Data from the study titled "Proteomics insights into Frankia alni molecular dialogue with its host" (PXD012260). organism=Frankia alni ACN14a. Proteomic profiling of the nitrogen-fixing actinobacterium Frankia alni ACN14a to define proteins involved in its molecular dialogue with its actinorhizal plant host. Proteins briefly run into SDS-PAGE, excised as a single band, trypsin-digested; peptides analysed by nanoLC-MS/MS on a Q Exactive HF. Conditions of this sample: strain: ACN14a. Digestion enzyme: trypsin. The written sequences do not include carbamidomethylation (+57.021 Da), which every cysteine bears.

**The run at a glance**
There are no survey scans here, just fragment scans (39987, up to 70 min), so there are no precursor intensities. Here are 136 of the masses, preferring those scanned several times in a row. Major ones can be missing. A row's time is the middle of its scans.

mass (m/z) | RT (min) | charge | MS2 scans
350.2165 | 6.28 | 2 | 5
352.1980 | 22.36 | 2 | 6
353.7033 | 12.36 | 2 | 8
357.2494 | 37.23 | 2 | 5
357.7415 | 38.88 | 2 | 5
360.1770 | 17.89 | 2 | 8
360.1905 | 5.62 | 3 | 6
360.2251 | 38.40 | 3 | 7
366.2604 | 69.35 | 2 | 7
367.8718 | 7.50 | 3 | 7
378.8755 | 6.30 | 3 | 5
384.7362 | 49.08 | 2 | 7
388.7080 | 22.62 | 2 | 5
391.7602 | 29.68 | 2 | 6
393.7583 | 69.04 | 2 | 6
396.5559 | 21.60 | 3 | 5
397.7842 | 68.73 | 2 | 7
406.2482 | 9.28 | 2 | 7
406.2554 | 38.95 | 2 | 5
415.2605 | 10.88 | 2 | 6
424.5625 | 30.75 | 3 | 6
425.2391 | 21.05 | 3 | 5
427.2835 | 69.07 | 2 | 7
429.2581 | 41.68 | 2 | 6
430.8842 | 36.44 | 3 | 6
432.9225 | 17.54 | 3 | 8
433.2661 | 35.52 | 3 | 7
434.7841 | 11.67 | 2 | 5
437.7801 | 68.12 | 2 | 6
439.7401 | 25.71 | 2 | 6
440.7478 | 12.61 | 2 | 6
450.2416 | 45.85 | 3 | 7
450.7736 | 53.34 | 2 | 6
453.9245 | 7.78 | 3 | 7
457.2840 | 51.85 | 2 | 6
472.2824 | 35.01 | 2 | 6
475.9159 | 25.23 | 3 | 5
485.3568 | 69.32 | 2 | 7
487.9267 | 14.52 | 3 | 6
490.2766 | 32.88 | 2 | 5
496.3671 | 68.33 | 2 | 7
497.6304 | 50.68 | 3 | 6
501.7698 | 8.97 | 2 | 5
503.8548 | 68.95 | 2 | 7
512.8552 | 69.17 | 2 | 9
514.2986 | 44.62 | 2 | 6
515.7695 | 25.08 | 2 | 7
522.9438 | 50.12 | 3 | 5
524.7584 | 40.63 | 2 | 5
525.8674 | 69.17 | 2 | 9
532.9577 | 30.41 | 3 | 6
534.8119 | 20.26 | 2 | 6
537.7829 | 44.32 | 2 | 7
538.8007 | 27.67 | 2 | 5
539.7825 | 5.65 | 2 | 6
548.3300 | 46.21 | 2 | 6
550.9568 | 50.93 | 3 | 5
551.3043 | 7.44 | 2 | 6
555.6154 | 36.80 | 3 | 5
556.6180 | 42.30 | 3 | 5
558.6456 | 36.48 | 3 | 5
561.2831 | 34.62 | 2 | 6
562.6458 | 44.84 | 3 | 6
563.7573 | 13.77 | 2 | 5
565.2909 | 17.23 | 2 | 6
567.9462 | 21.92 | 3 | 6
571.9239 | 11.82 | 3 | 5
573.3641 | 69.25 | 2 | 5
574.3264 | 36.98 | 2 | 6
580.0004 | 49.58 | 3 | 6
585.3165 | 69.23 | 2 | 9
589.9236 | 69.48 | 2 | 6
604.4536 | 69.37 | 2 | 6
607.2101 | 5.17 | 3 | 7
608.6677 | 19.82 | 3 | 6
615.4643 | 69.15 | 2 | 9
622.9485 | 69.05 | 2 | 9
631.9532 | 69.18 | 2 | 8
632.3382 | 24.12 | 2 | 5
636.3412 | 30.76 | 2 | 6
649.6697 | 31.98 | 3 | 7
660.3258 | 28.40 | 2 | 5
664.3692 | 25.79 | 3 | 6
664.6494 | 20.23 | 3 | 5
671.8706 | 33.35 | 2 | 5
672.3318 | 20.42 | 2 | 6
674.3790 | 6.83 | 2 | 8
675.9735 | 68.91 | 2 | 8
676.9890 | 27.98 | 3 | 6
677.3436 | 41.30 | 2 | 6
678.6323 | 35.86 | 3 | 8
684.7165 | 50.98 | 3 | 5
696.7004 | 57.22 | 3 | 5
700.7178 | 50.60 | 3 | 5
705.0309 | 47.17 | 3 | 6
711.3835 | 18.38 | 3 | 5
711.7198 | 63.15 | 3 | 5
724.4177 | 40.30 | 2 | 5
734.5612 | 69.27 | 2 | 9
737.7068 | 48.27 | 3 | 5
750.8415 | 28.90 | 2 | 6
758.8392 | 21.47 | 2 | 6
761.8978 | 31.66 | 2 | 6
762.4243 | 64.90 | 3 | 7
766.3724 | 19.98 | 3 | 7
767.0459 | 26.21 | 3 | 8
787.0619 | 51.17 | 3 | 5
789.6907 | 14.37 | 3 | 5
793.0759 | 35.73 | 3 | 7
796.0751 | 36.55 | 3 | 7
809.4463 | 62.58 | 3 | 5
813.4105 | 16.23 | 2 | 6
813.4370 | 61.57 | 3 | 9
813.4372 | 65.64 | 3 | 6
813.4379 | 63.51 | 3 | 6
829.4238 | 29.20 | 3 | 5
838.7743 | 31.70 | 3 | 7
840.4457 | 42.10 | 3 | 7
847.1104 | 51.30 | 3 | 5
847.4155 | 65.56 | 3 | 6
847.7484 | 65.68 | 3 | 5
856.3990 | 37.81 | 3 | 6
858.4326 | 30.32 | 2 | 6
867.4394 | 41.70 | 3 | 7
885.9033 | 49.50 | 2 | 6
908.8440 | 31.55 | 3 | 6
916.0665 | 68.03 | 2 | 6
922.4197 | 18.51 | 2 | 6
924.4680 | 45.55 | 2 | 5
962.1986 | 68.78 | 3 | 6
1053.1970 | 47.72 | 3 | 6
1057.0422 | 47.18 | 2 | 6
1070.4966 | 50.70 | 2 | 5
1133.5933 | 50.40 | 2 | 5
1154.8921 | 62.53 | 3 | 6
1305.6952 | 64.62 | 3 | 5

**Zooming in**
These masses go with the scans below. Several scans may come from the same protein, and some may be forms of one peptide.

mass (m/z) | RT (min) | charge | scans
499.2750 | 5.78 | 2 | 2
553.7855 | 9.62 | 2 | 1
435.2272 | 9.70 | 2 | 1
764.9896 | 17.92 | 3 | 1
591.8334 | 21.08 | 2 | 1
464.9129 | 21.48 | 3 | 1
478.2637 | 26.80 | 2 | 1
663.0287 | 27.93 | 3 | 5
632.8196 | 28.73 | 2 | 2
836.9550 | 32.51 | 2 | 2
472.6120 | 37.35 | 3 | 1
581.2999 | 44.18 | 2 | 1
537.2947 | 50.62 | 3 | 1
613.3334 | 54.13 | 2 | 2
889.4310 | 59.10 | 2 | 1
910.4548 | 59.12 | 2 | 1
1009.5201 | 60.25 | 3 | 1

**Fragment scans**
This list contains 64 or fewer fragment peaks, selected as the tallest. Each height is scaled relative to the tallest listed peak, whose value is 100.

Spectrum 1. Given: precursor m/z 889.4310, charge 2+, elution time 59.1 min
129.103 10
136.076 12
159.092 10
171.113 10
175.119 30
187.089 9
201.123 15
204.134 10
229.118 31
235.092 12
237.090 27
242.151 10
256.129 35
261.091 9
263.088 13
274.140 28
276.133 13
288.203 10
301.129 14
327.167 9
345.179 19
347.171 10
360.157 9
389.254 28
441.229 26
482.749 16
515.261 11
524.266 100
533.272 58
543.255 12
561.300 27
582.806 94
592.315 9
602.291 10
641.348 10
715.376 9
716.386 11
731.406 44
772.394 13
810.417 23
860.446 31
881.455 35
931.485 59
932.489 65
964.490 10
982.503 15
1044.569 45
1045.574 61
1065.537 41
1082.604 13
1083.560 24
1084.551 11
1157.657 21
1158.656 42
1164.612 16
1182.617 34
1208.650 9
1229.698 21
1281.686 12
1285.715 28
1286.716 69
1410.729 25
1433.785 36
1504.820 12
Candidate: HYLEGPLATTVVEMMS [very high]
Protein: GntR-family transcriptional regulator (FRAAL3126, Q0RL35)
Matched peaks:
237.090 → y(2)
301.129 → b(2)
543.255 → b(4)
810.417 → b(7)
881.455 → b(8)
441.229 → b(8)²⁺
982.503 → b(9)
1083.560 → b(10)
1182.617 → b(11)
1281.686 → b(12)
641.348 → b(12)²⁺
1410.729 → b(13)
964.490 → b(9)-H2O
482.749 → b(9)-H2O²⁺
1065.537 → b(10)-H2O
533.272 → b(10)-H2O²⁺
1164.612 → b(11)-H2O
582.806 → b(11)-H2O²⁺
515.261 → a(4)
360.157 → int VEM
136.076 → Y immonium
Further peaks fit a co-eluting peptide: SSVAFGALLAEGIGDTIR, charge 2, m/z 888.98; its peaks: y(1) 175.119, b(3) 274.140, y(2) 288.203, b(4) 345.179, y(3) 389.254, y(5) 561.300, y(7) 731.406, y(8) 860.446, y(9) 931.485, y(10) 1044.569, y(11) 1157.657, y(13) 1285.715

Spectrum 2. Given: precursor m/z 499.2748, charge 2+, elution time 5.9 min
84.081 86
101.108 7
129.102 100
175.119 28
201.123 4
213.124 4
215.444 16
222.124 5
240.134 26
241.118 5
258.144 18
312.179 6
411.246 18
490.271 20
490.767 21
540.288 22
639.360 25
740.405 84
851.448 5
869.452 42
Candidate: KETVEVHR [very high]
Protein: GntR-family transcriptional regulator (FRAAL3126, Q0RL35)
Matched peaks:
175.119 → y(1)
312.179 → y(2)
411.246 → y(3)
540.288 → y(4)
639.360 → y(5)
740.405 → y(6)
869.452 → y(7)
258.144 → b(2)
240.134 → b(2)-H2O
241.118 → b(2)-NH3
101.108 → a(1)
490.271 → p-H2O²⁺
490.767 → p-NH3²⁺
201.123 → int TV
84.081 → K-NH3 immonium

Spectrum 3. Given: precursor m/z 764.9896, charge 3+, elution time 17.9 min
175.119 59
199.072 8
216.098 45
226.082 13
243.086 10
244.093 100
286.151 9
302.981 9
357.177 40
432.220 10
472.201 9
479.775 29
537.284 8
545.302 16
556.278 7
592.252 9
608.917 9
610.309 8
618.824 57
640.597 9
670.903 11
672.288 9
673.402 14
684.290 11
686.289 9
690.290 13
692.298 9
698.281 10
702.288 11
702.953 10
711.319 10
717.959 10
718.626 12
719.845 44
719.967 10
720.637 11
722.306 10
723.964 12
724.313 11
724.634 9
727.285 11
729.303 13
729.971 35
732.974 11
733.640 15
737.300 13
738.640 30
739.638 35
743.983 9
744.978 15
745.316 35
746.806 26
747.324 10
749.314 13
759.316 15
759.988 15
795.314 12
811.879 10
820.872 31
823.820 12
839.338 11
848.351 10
Candidate: no confident match

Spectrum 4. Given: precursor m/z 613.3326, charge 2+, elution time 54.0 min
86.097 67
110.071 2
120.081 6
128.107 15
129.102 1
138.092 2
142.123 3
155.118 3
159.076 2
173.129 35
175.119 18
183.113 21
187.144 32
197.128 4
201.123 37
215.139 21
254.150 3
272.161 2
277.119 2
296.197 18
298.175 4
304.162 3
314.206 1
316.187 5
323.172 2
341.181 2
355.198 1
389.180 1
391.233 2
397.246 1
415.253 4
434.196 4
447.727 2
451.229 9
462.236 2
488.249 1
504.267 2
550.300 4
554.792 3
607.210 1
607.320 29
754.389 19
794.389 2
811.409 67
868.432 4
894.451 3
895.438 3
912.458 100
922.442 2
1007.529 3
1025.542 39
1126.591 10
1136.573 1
Candidate: VTITGFGVFER [very high]
Protein: DNA-binding protein HU-beta, NS1 (HU-1) (hupB, Q0RDK9)
Matched peaks:
175.119 → y(1)
304.162 → y(2)
451.229 → y(3)
550.300 → y(4)
607.320 → y(5)
754.389 → y(6)
811.409 → y(7)
912.458 → y(8)
1025.542 → y(9)
1126.591 → y(10)
201.123 → b(2)
314.206 → b(3)
415.253 → b(4)
794.389 → y(7)-NH3
894.451 → y(8)-H2O
895.438 → y(8)-NH3
447.727 → y(8)-H2O²⁺
1007.529 → y(9)-H2O
504.267 → y(9)-H2O²⁺
554.792 → y(10)-H2O²⁺
183.113 → b(2)-H2O
296.197 → b(3)-H2O
397.246 → b(4)-H2O
173.129 → a(2)
159.076 → int TG
187.144 → int TI-CO
197.128 → int TI-H2O
215.139 → int TI
254.150 → int ITG-H2O
272.161 → int ITG
277.119 → int FE
298.175 → int TIT-H2O
316.187 → int TIT
86.097 → L/I immonium
120.081 → F immonium

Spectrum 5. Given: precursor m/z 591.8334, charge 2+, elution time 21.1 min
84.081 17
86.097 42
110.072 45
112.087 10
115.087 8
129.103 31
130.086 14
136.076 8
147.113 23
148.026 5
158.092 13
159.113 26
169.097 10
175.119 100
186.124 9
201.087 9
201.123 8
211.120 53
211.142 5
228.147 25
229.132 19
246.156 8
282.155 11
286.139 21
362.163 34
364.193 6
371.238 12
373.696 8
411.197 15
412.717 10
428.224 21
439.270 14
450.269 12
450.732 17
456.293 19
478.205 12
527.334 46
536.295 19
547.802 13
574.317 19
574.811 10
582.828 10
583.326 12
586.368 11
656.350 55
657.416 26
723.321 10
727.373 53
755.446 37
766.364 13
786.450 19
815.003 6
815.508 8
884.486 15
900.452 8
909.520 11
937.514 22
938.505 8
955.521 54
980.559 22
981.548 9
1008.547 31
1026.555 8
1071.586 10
Candidate: ARAEVEAPLAR [very high]
Protein: GntR-family transcriptional regulator (FRAAL3126, Q0RL35)
Matched peaks:
175.119 → y(1)
246.156 → y(2)
456.293 → y(4)
527.334 → y(5)
755.446 → y(7)
884.486 → y(8)
955.521 → y(9)
228.147 → b(2)
428.224 → b(4)
727.373 → b(7)
364.193 → b(7)²⁺
412.717 → b(8)²⁺
937.514 → b(9)
1008.547 → b(10)
158.092 → y(1)-NH3
229.132 → y(2)-NH3
439.270 → y(4)-NH3
938.505 → y(9)-NH3
547.802 → y(10)-NH3²⁺
211.120 → b(2)-NH3
282.155 → b(3)-NH3
411.197 → b(4)-NH3
909.520 → a(9)
980.559 → a(10)
582.828 → p-H2O²⁺
583.326 → p-NH3²⁺
169.097 → int AP
201.087 → int AE
86.097 → L/I immonium
112.087 → R-NH3 immonium

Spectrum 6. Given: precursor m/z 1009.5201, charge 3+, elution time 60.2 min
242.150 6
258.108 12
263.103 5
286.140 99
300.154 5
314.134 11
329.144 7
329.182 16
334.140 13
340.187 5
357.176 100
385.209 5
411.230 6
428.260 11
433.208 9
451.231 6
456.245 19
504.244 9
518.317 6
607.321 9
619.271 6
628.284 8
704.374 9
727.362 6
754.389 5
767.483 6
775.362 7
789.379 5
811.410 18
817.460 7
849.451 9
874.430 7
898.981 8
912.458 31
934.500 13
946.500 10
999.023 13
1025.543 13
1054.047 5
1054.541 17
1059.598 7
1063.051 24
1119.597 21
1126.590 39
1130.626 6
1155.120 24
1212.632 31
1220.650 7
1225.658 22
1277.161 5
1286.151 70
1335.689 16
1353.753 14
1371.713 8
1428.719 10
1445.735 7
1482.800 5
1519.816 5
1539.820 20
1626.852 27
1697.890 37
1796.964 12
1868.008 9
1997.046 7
Relative to scan 4, the neutral mass is about 1800.89 Da heavier. Recurring here: that scan's y(3), y(5), y(6), y(7), y(8), y(9) and y(10).
Candidate: AVDAVFDAIQEAVASGEKVTITGFGVFER [very high]
Protein: DNA-binding protein HU-beta, NS1 (HU-1) (hupB, Q0RDK9)
Matched peaks:
451.231 → y(3)
607.321 → y(5)
754.389 → y(6)
811.410 → y(7)
912.458 → y(8)
1025.543 → y(9)
1126.590 → y(10)
1225.658 → y(11)
1353.753 → y(12)
1482.800 → y(13)
1539.820 → y(14)
1626.852 → y(15)
1697.890 → y(16)
849.451 → y(16)²⁺
1796.964 → y(17)
898.981 → y(17)²⁺
1868.008 → y(18)
934.500 → y(18)²⁺
1997.046 → y(19)
999.023 → y(19)²⁺
1063.051 → y(20)²⁺
1119.597 → y(21)²⁺
1155.120 → y(22)²⁺
1212.632 → y(23)²⁺
1286.151 → y(24)²⁺
1335.689 → y(25)²⁺
1428.719 → y(27)²⁺
286.140 → b(3)
357.176 → b(4)
456.245 → b(5)
789.379 → b(8)
1054.047 → y(20)-H2O²⁺
1054.541 → y(20)-NH3²⁺
1277.161 → y(24)-H2O²⁺
329.182 → a(4)
242.150 → int IQ
258.108 → int QE
263.103 → int FD
300.154 → int DAI
329.144 → int QEA
334.140 → int FDA
385.209 → int VDAV
433.208 → int DAVF

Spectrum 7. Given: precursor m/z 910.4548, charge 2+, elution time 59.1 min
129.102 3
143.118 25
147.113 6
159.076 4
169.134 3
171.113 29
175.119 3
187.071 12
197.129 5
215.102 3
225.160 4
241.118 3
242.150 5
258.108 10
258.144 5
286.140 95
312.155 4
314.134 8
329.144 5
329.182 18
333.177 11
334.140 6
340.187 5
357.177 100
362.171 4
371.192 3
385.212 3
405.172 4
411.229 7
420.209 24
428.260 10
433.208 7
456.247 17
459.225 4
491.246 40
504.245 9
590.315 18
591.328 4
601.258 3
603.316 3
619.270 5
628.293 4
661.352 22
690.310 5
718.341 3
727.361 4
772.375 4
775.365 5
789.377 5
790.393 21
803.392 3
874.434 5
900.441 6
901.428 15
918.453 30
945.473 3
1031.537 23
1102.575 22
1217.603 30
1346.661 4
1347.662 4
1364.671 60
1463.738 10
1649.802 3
Against scan 6, the neutral mass is about 1206.64 Da lighter. Recurring here: scan 6's b(3), b(4), b(5) and b(8). Shifted by that mass: that scan's y(12) to 147.113 (y(1) here), y(14) to 333.177 (y(3) here), y(15) to 420.209 (y(4) here), y(16) to 491.246 (y(5) here), y(17) to 590.315 (y(6) here).
Candidate: AVDAVFDAIQEAVASGEK [very high]
Protein: DNA-binding protein HU-beta, NS1 (HU-1) (hupB, Q0RDK9)
Matched peaks:
147.113 → y(1)
333.177 → y(3)
420.209 → y(4)
491.246 → y(5)
590.315 → y(6)
661.352 → y(7)
790.393 → y(8)
918.453 → y(9)
1031.537 → y(10)
1102.575 → y(11)
1217.603 → y(12)
1364.671 → y(13)
1463.738 → y(14)
1649.802 → y(16)
171.113 → b(2)
286.140 → b(3)
357.177 → b(4)
456.247 → b(5)
603.316 → b(6)
718.341 → b(7)
789.377 → b(8)
129.102 → y(1)-H2O
900.441 → y(9)-H2O
901.428 → y(9)-NH3
1346.661 → y(13)-H2O
143.118 → a(2)
258.144 → a(3)
329.182 → a(4)
159.076 → int AS
187.071 → int DA
215.102 → int VD
242.150 → int IQ
258.108 → int QE
329.144 → int QEA
334.140 → int FDA
362.171 → int VFD
371.192 → int IQE
433.208 → int DAVF
1347.662 → y(13)-H2O isotope

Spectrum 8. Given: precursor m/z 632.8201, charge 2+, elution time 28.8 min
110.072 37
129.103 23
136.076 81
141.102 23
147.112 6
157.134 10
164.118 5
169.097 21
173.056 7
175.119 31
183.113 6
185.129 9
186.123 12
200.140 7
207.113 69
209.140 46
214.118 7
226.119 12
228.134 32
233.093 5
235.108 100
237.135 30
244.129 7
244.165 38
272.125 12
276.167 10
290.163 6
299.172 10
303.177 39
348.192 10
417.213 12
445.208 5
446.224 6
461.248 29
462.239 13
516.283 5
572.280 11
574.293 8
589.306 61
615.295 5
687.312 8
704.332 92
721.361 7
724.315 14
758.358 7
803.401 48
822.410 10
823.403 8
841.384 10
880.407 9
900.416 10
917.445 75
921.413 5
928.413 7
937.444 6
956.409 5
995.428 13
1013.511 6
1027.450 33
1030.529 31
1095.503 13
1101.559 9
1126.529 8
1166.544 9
Candidate: YALNVDQGQTR [very high]
Protein: GntR-family transcriptional regulator (FRAAL3126, Q0RL35)
Matched peaks:
175.119 → y(1)
276.167 → y(2)
461.248 → y(4)
589.306 → y(5)
704.332 → y(6)
803.401 → y(7)
917.445 → y(8)
1030.529 → y(9)
1101.559 → y(10)
235.108 → b(2)
348.192 → b(3)
462.239 → b(4)
572.280 → y(5)-NH3
687.312 → y(6)-NH3
900.416 → y(8)-NH3
1013.511 → y(9)-NH3
445.208 → b(4)-NH3
207.113 → a(2)
157.134 → int AL-CO
185.129 → int AL
186.123 → int NV-CO
200.140 → int LN-CO
214.118 → int NV
228.134 → int LN
299.172 → int ALN
136.076 → Y immonium
Further peaks fit a co-eluting peptide: DGVDGVYDSDPK, charge 2, m/z 633.78; its peaks: y(1) 147.112, b(2) 173.056, y(2) 244.165, b(3) 272.125, y(4) 446.224, y(6) 724.315, y(8) 880.407, y(9) 995.428

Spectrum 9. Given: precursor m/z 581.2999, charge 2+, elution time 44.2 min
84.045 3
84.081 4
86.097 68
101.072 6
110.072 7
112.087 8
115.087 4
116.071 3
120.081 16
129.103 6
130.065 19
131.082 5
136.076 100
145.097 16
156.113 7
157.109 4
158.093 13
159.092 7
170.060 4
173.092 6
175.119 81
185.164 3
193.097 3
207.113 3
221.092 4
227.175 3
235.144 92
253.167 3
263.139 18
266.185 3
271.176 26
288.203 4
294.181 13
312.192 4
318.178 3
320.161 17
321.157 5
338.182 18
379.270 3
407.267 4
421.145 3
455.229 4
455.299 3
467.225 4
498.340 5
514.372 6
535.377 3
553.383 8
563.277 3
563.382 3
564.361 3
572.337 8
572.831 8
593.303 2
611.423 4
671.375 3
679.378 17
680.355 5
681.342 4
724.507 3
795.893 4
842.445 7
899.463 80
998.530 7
Candidate: YVGYVLEYR [very high]
Protein: GntR-family transcriptional regulator (FRAAL3126, Q0RL35)
Matched peaks:
175.119 → y(1)
338.182 → y(2)
467.225 → y(3)
679.378 → y(5)
842.445 → y(6)
899.463 → y(7)
998.530 → y(8)
263.139 → b(2)
320.161 → b(3)
157.109 → y(1)-H2O
158.093 → y(1)-NH3
321.157 → y(2)-NH3
563.277 → y(4)-NH3
235.144 → a(2)
193.097 → int GY-CO
221.092 → int GY
84.045 → E-H2O immonium
86.097 → L/I immonium
112.087 → R-NH3 immonium
136.076 → Y immonium

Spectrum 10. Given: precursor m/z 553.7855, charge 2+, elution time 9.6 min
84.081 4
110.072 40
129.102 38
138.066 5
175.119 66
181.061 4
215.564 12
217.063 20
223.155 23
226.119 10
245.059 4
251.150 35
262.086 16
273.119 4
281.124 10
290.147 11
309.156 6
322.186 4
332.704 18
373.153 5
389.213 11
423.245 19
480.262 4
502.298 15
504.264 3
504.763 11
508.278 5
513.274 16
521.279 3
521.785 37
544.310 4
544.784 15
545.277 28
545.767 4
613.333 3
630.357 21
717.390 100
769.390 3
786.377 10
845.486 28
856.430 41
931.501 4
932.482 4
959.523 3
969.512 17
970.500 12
Candidate: M[Oxidation]NKSQLVDR [very high]
Protein: DNA-binding protein HU-beta, NS1 (HU-1) (hupB, Q0RDK9)
Matched peaks:
175.119 → y(1)
290.147 → y(2)
389.213 → y(3)
502.298 → y(4)
630.357 → y(5)
717.390 → y(6)
845.486 → y(7)
423.245 → y(7)²⁺
959.523 → y(8)
262.086 → b(2)
273.119 → y(2)-NH3
613.333 → y(5)-NH3
245.059 → b(2)-NH3
373.153 → b(3)-NH3
521.785 → p-CH4SO²⁺
544.784 → p-H2O²⁺
545.277 → p-NH3²⁺
84.081 → K-NH3 immonium

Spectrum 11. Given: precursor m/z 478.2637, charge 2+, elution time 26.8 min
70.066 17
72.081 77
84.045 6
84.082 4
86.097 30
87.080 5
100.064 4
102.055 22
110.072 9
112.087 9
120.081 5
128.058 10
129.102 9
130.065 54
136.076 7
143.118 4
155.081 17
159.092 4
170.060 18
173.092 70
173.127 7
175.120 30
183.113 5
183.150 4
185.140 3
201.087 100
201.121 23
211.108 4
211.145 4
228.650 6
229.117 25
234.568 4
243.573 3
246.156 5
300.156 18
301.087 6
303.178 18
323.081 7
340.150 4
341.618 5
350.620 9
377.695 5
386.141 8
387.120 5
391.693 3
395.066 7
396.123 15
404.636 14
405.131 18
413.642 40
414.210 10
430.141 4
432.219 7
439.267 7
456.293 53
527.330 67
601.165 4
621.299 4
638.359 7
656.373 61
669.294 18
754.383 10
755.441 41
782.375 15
Relative to scan 5, the neutral mass is about 227.14 Da lighter. The peaks in common include scan 5's y(1), y(2), y(4), y(5) and y(7). Moved by the same mass: that scan's b(4) to 201.087 (b(2) here).
Candidate: AEVEAPLAR [very high]
Protein: GntR-family transcriptional regulator (FRAAL3126, Q0RL35)
Matched peaks:
175.120 → y(1)
246.156 → y(2)
456.293 → y(4)
228.650 → y(4)²⁺
527.330 → y(5)
656.373 → y(6)
755.441 → y(7)
201.087 → b(2)
300.156 → b(3)
439.267 → y(4)-NH3
638.359 → y(6)-H2O
173.092 → a(2)
183.150 → int PL-CO
201.121 → int EV-CO
211.108 → int EV-H2O
211.145 → int PL
229.117 → int EV
70.066 → P immonium
72.081 → V immonium
84.045 → E-H2O immonium
86.097 → L/I immonium
102.055 → E immonium
112.087 → R-NH3 immonium

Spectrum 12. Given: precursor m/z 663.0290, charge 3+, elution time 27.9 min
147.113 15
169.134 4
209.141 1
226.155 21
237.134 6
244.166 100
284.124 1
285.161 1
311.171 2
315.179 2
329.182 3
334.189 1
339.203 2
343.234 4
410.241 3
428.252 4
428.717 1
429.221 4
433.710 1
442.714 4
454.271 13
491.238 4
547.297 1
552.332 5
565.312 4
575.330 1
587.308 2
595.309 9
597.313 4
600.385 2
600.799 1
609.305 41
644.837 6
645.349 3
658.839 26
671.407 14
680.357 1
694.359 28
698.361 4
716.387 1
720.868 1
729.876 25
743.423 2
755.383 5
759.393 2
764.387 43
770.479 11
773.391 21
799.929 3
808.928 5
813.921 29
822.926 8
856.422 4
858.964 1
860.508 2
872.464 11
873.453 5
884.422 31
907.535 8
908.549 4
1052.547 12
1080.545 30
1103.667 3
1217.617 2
Candidate: TGRNPATGEPVHVAASVVPK [very high]
Protein: DNA-binding protein HU-beta, NS1 (HU-1) (hupB, Q0RDK9)
Matched peaks:
147.113 → y(1)
244.166 → y(2)
343.234 → y(3)
671.407 → y(7)
770.479 → y(8)
907.535 → y(9)
454.271 → y(9)²⁺
1103.667 → y(11)
552.332 → y(11)²⁺
315.179 → b(3)
429.221 → b(4)
597.313 → b(6)
698.361 → b(7)
755.383 → b(8)
884.422 → b(9)
442.714 → b(9)²⁺
491.238 → b(10)²⁺
1080.545 → b(11)
609.305 → b(12)²⁺
658.839 → b(13)²⁺
694.359 → b(14)²⁺
729.876 → b(15)²⁺
773.391 → b(16)²⁺
822.926 → b(17)²⁺
872.464 → b(18)²⁺
226.155 → y(2)-H2O
433.710 → b(9)-H2O²⁺
720.868 → b(15)-H2O²⁺
764.387 → b(16)-H2O²⁺
813.921 → b(17)-H2O²⁺
856.422 → a(9)
1052.547 → a(11)
209.141 → int VH-CO
237.134 → int VH
284.124 → int GEP
329.182 → int VAAS
334.189 → int PVH
575.330 → int PVHVAA

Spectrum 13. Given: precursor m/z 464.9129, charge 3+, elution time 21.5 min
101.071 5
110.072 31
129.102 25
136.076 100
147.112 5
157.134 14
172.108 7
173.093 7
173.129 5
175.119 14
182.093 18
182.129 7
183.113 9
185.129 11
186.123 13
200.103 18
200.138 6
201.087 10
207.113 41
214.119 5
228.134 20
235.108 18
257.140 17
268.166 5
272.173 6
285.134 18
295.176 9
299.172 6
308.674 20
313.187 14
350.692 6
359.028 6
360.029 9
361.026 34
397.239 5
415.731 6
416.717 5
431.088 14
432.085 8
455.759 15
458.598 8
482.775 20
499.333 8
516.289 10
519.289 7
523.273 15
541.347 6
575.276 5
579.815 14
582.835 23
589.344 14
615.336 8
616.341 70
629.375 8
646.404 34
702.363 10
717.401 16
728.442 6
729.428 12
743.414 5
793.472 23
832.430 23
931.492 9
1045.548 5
Compared with scan 8, this peptide measures about 128.09 Da heavier. Shared peaks include that scan's b(2). Moved by the same mass: scan 8's y(4) to 589.344 (y(5) here), y(5) to 717.401 (y(6) here), y(6) to 832.430 (y(7) here), y(7) to 931.492 (y(8) here), y(8) to 1045.548 (y(9) here).
Candidate: YALNVDQGQTRK [very high]
Protein: GntR-family transcriptional regulator (FRAAL3126, Q0RL35)
Matched peaks:
147.112 → y(1)
589.344 → y(5)
295.176 → y(5)²⁺
717.401 → y(6)
832.430 → y(7)
416.717 → y(7)²⁺
931.492 → y(8)
1045.548 → y(9)
523.273 → y(9)²⁺
579.815 → y(10)²⁺
615.336 → y(11)²⁺
235.108 → b(2)
129.102 → y(1)-H2O
350.692 → y(6)-NH3²⁺
207.113 → a(2)
299.172 → int ALN
101.071 → Q immonium
136.076 → Y immonium

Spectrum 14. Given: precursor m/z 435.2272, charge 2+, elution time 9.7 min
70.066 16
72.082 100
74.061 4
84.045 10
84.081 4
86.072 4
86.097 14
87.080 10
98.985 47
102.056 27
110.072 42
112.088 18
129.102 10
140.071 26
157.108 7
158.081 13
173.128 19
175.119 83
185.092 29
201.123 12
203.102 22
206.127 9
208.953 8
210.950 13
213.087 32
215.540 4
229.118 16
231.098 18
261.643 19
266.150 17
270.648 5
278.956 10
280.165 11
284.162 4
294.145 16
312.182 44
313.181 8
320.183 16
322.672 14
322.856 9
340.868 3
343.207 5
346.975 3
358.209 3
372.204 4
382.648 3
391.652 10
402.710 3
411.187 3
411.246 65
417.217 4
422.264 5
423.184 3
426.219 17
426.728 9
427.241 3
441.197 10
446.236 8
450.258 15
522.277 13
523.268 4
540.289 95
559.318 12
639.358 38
Against scan 2, the neutral mass is about 128.10 Da lighter. Shared peaks include scan 2's y(1), y(3), y(4) and y(5).
Candidate: ETVEVHR [very high]
Protein: GntR-family transcriptional regulator (FRAAL3126, Q0RL35)
Matched peaks:
175.119 → y(1)
411.246 → y(3)
540.289 → y(4)
270.648 → y(4)²⁺
639.358 → y(5)
320.183 → y(5)²⁺
231.098 → b(2)
157.108 → y(1)-H2O
522.277 → y(4)-H2O
523.268 → y(4)-NH3
261.643 → y(4)-H2O²⁺
213.087 → b(2)-H2O
441.197 → b(4)-H2O
102.056 → a(1)
203.102 → a(2)
426.219 → p-H2O²⁺
173.128 → int TV-CO
201.123 → int TV
229.118 → int VE
72.082 → V immonium
74.061 → T immonium
84.045 → E-H2O immonium
110.072 → H immonium
112.088 → R-NH3 immonium

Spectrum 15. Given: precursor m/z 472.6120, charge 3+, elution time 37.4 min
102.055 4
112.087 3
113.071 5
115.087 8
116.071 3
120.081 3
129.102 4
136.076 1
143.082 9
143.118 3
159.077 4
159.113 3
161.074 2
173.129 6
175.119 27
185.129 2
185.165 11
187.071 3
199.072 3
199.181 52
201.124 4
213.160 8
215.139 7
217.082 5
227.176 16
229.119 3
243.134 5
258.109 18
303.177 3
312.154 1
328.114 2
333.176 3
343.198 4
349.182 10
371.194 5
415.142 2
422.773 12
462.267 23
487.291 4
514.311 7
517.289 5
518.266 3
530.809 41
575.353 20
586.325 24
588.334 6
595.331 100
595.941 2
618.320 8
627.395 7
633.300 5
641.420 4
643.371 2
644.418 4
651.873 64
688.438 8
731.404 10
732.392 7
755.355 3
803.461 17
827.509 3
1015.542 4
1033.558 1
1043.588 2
Candidate: ILESESLITVRR [very high]
Protein: GntR-family transcriptional regulator (FRAAL3126, Q0RL35)
Matched peaks:
175.119 → y(1)
644.418 → y(5)
422.773 → y(7)²⁺
487.291 → y(8)²⁺
530.809 → y(9)²⁺
595.331 → y(10)²⁺
651.873 → y(11)²⁺
227.176 → b(2)
514.311 → y(4)-NH3
627.395 → y(5)-NH3
827.509 → y(7)-NH3
1043.588 → y(9)-NH3
586.325 → y(10)-H2O²⁺
199.181 → a(2)
173.129 → int SL-CO
199.072 → int ES-H2O
201.124 → int SL
215.139 → int IT
217.082 → int ES
243.134 → int LE
102.055 → E immonium
112.087 → R-NH3 immonium
Further peaks fit a co-eluting peptide: AADLLLSSR, charge 2, m/z 473.27; its peaks: b(2) 143.082, b(3) 258.109, y(3) 349.182, b(4) 371.194, y(4) 462.267, y(5) 575.353, y(6) 688.438, y(7) 803.461

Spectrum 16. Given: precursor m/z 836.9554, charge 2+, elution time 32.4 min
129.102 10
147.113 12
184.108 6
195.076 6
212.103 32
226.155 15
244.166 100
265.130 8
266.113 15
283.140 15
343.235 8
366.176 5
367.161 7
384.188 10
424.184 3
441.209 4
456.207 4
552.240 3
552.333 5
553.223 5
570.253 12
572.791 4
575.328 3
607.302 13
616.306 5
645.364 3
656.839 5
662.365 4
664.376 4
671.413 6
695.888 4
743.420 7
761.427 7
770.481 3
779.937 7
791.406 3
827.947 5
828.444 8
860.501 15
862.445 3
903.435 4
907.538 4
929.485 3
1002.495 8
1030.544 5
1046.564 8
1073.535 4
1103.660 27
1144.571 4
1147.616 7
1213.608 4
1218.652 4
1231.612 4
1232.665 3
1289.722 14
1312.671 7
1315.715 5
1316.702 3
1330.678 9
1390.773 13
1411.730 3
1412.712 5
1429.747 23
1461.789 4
Compared with scan 12, the neutral mass is about 314.17 Da lighter. Recurring here: that scan's y(1), y(2), y(3), y(7), y(8), y(9), y(11) and y(11)²⁺. Moved by the same mass, divided by the ion's charge: that scan's b(6) to 283.140 (b(3) here), b(7) to 384.188 (b(4) here), b(8) to 441.209 (b(5) here), b(9) to 570.253 (b(6) here), b(15)²⁺ to 572.791 (b(12)²⁺ here).
Candidate: NPATGEPVHVAASVVPK [very high]
Protein: DNA-binding protein HU-beta, NS1 (HU-1) (hupB, Q0RDK9)
Matched peaks:
147.113 → y(1)
244.166 → y(2)
343.235 → y(3)
671.413 → y(7)
770.481 → y(8)
907.538 → y(9)
1103.660 → y(11)
552.333 → y(11)²⁺
1289.722 → y(13)
645.364 → y(13)²⁺
1390.773 → y(14)
695.888 → y(14)²⁺
779.937 → y(16)²⁺
212.103 → b(2)
283.140 → b(3)
384.188 → b(4)
441.209 → b(5)
570.253 → b(6)
903.435 → b(9)
1002.495 → b(10)
1073.535 → b(11)
1144.571 → b(12)
572.791 → b(12)²⁺
1231.612 → b(13)
616.306 → b(13)²⁺
1330.678 → b(14)
1429.747 → b(15)
129.102 → y(1)-H2O
226.155 → y(2)-H2O
195.076 → b(2)-NH3
265.130 → b(3)-H2O
266.113 → b(3)-NH3
366.176 → b(4)-H2O
367.161 → b(4)-NH3
424.184 → b(5)-NH3
552.240 → b(6)-H2O
553.223 → b(6)-NH3
1213.608 → b(13)-H2O
607.302 → b(13)-H2O²⁺
1312.671 → b(14)-H2O
656.839 → b(14)-H2O²⁺
1411.730 → b(15)-H2O
1412.712 → b(15)-NH3
184.108 → a(2)
827.947 → p-H2O²⁺
828.444 → p-NH3²⁺
456.207 → int PATGE
575.328 → int PVHVAA

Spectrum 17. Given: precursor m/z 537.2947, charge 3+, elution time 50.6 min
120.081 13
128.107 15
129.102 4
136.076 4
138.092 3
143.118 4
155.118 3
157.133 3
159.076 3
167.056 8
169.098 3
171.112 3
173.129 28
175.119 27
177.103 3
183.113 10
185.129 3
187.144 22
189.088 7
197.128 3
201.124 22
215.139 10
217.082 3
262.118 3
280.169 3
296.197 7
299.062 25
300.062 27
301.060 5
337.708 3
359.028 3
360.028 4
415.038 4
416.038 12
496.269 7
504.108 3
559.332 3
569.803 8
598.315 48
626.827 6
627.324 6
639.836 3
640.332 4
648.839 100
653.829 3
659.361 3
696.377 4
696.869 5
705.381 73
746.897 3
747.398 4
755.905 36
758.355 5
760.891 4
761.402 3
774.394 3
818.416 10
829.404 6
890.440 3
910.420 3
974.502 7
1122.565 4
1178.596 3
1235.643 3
Candidate: VTITGFGVFERVER [very high]
Protein: DNA-binding protein HU-beta, NS1 (HU-1) (hupB, Q0RDK9)
Matched peaks:
175.119 → y(1)
559.332 → y(4)
280.169 → y(4)²⁺
496.269 → y(8)²⁺
569.803 → y(9)²⁺
598.315 → y(10)²⁺
648.839 → y(11)²⁺
705.381 → y(12)²⁺
755.905 → y(13)²⁺
201.124 → b(2)
818.416 → y(6)-NH3
974.502 → y(8)-NH3
1178.596 → y(10)-NH3
639.836 → y(11)-H2O²⁺
696.377 → y(12)-H2O²⁺
696.869 → y(12)-NH3²⁺
746.897 → y(13)-H2O²⁺
747.398 → y(13)-NH3²⁺
183.113 → b(2)-H2O
296.197 → b(3)-H2O
173.129 → a(2)
159.076 → int TG
187.144 → int TI-CO
197.128 → int TI-H2O
215.139 → int TI
262.118 → int GFG
120.081 → F immonium
640.332 → y(11)-H2O²⁺ isotope

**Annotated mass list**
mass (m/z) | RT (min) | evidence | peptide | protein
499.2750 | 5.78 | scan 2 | KETVEVHR | GntR-family transcriptional regulator (Q0RL35)
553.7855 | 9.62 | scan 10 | M[Oxidation]NKSQLVDR | hupB
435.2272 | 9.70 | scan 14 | ETVEVHR | GntR-family transcriptional regulator (Q0RL35)
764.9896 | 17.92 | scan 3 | unknown | -
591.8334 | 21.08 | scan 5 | ARAEVEAPLAR | GntR-family transcriptional regulator (Q0RL35)
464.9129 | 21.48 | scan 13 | YALNVDQGQTRK | GntR-family transcriptional regulator (Q0RL35)
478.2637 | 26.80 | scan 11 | AEVEAPLAR | GntR-family transcriptional regulator (Q0RL35)
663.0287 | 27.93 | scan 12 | TGRNPATGEPVHVAASVVPK | hupB
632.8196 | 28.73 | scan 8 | YALNVDQGQTR | GntR-family transcriptional regulator (Q0RL35)
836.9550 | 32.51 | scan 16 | NPATGEPVHVAASVVPK | hupB
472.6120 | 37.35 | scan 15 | ILESESLITVRR | GntR-family transcriptional regulator (Q0RL35)
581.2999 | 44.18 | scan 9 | YVGYVLEYR | GntR-family transcriptional regulator (Q0RL35)
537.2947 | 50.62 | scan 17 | VTITGFGVFERVER | hupB
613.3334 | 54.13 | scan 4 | VTITGFGVFER | hupB
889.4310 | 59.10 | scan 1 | HYLEGPLATTVVEMMS | GntR-family transcriptional regulator (Q0RL35)
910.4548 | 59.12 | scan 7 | AVDAVFDAIQEAVASGEK | hupB
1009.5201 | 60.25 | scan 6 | AVDAVFDAIQEAVASGEKVTITGFGVFER | hupB

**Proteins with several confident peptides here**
- Scans 1, 2, 5, 8, 9, 11, 13, 14 and 15: 9 peptides of GntR-family transcriptional regulator (FRAAL3126, Q0RL35). These scans cover residues 60-71, 90-98, 108-118, 187-205 and 236-251 of its 251 residues.
- Scans 4, 6, 7, 10, 12, 16 and 17: 7 peptides of DNA-binding protein HU-beta, NS1 (HU-1) (hupB, Q0RDK9). These scans cover residues 1-9, 24-55 and 59-78 of its 94 residues.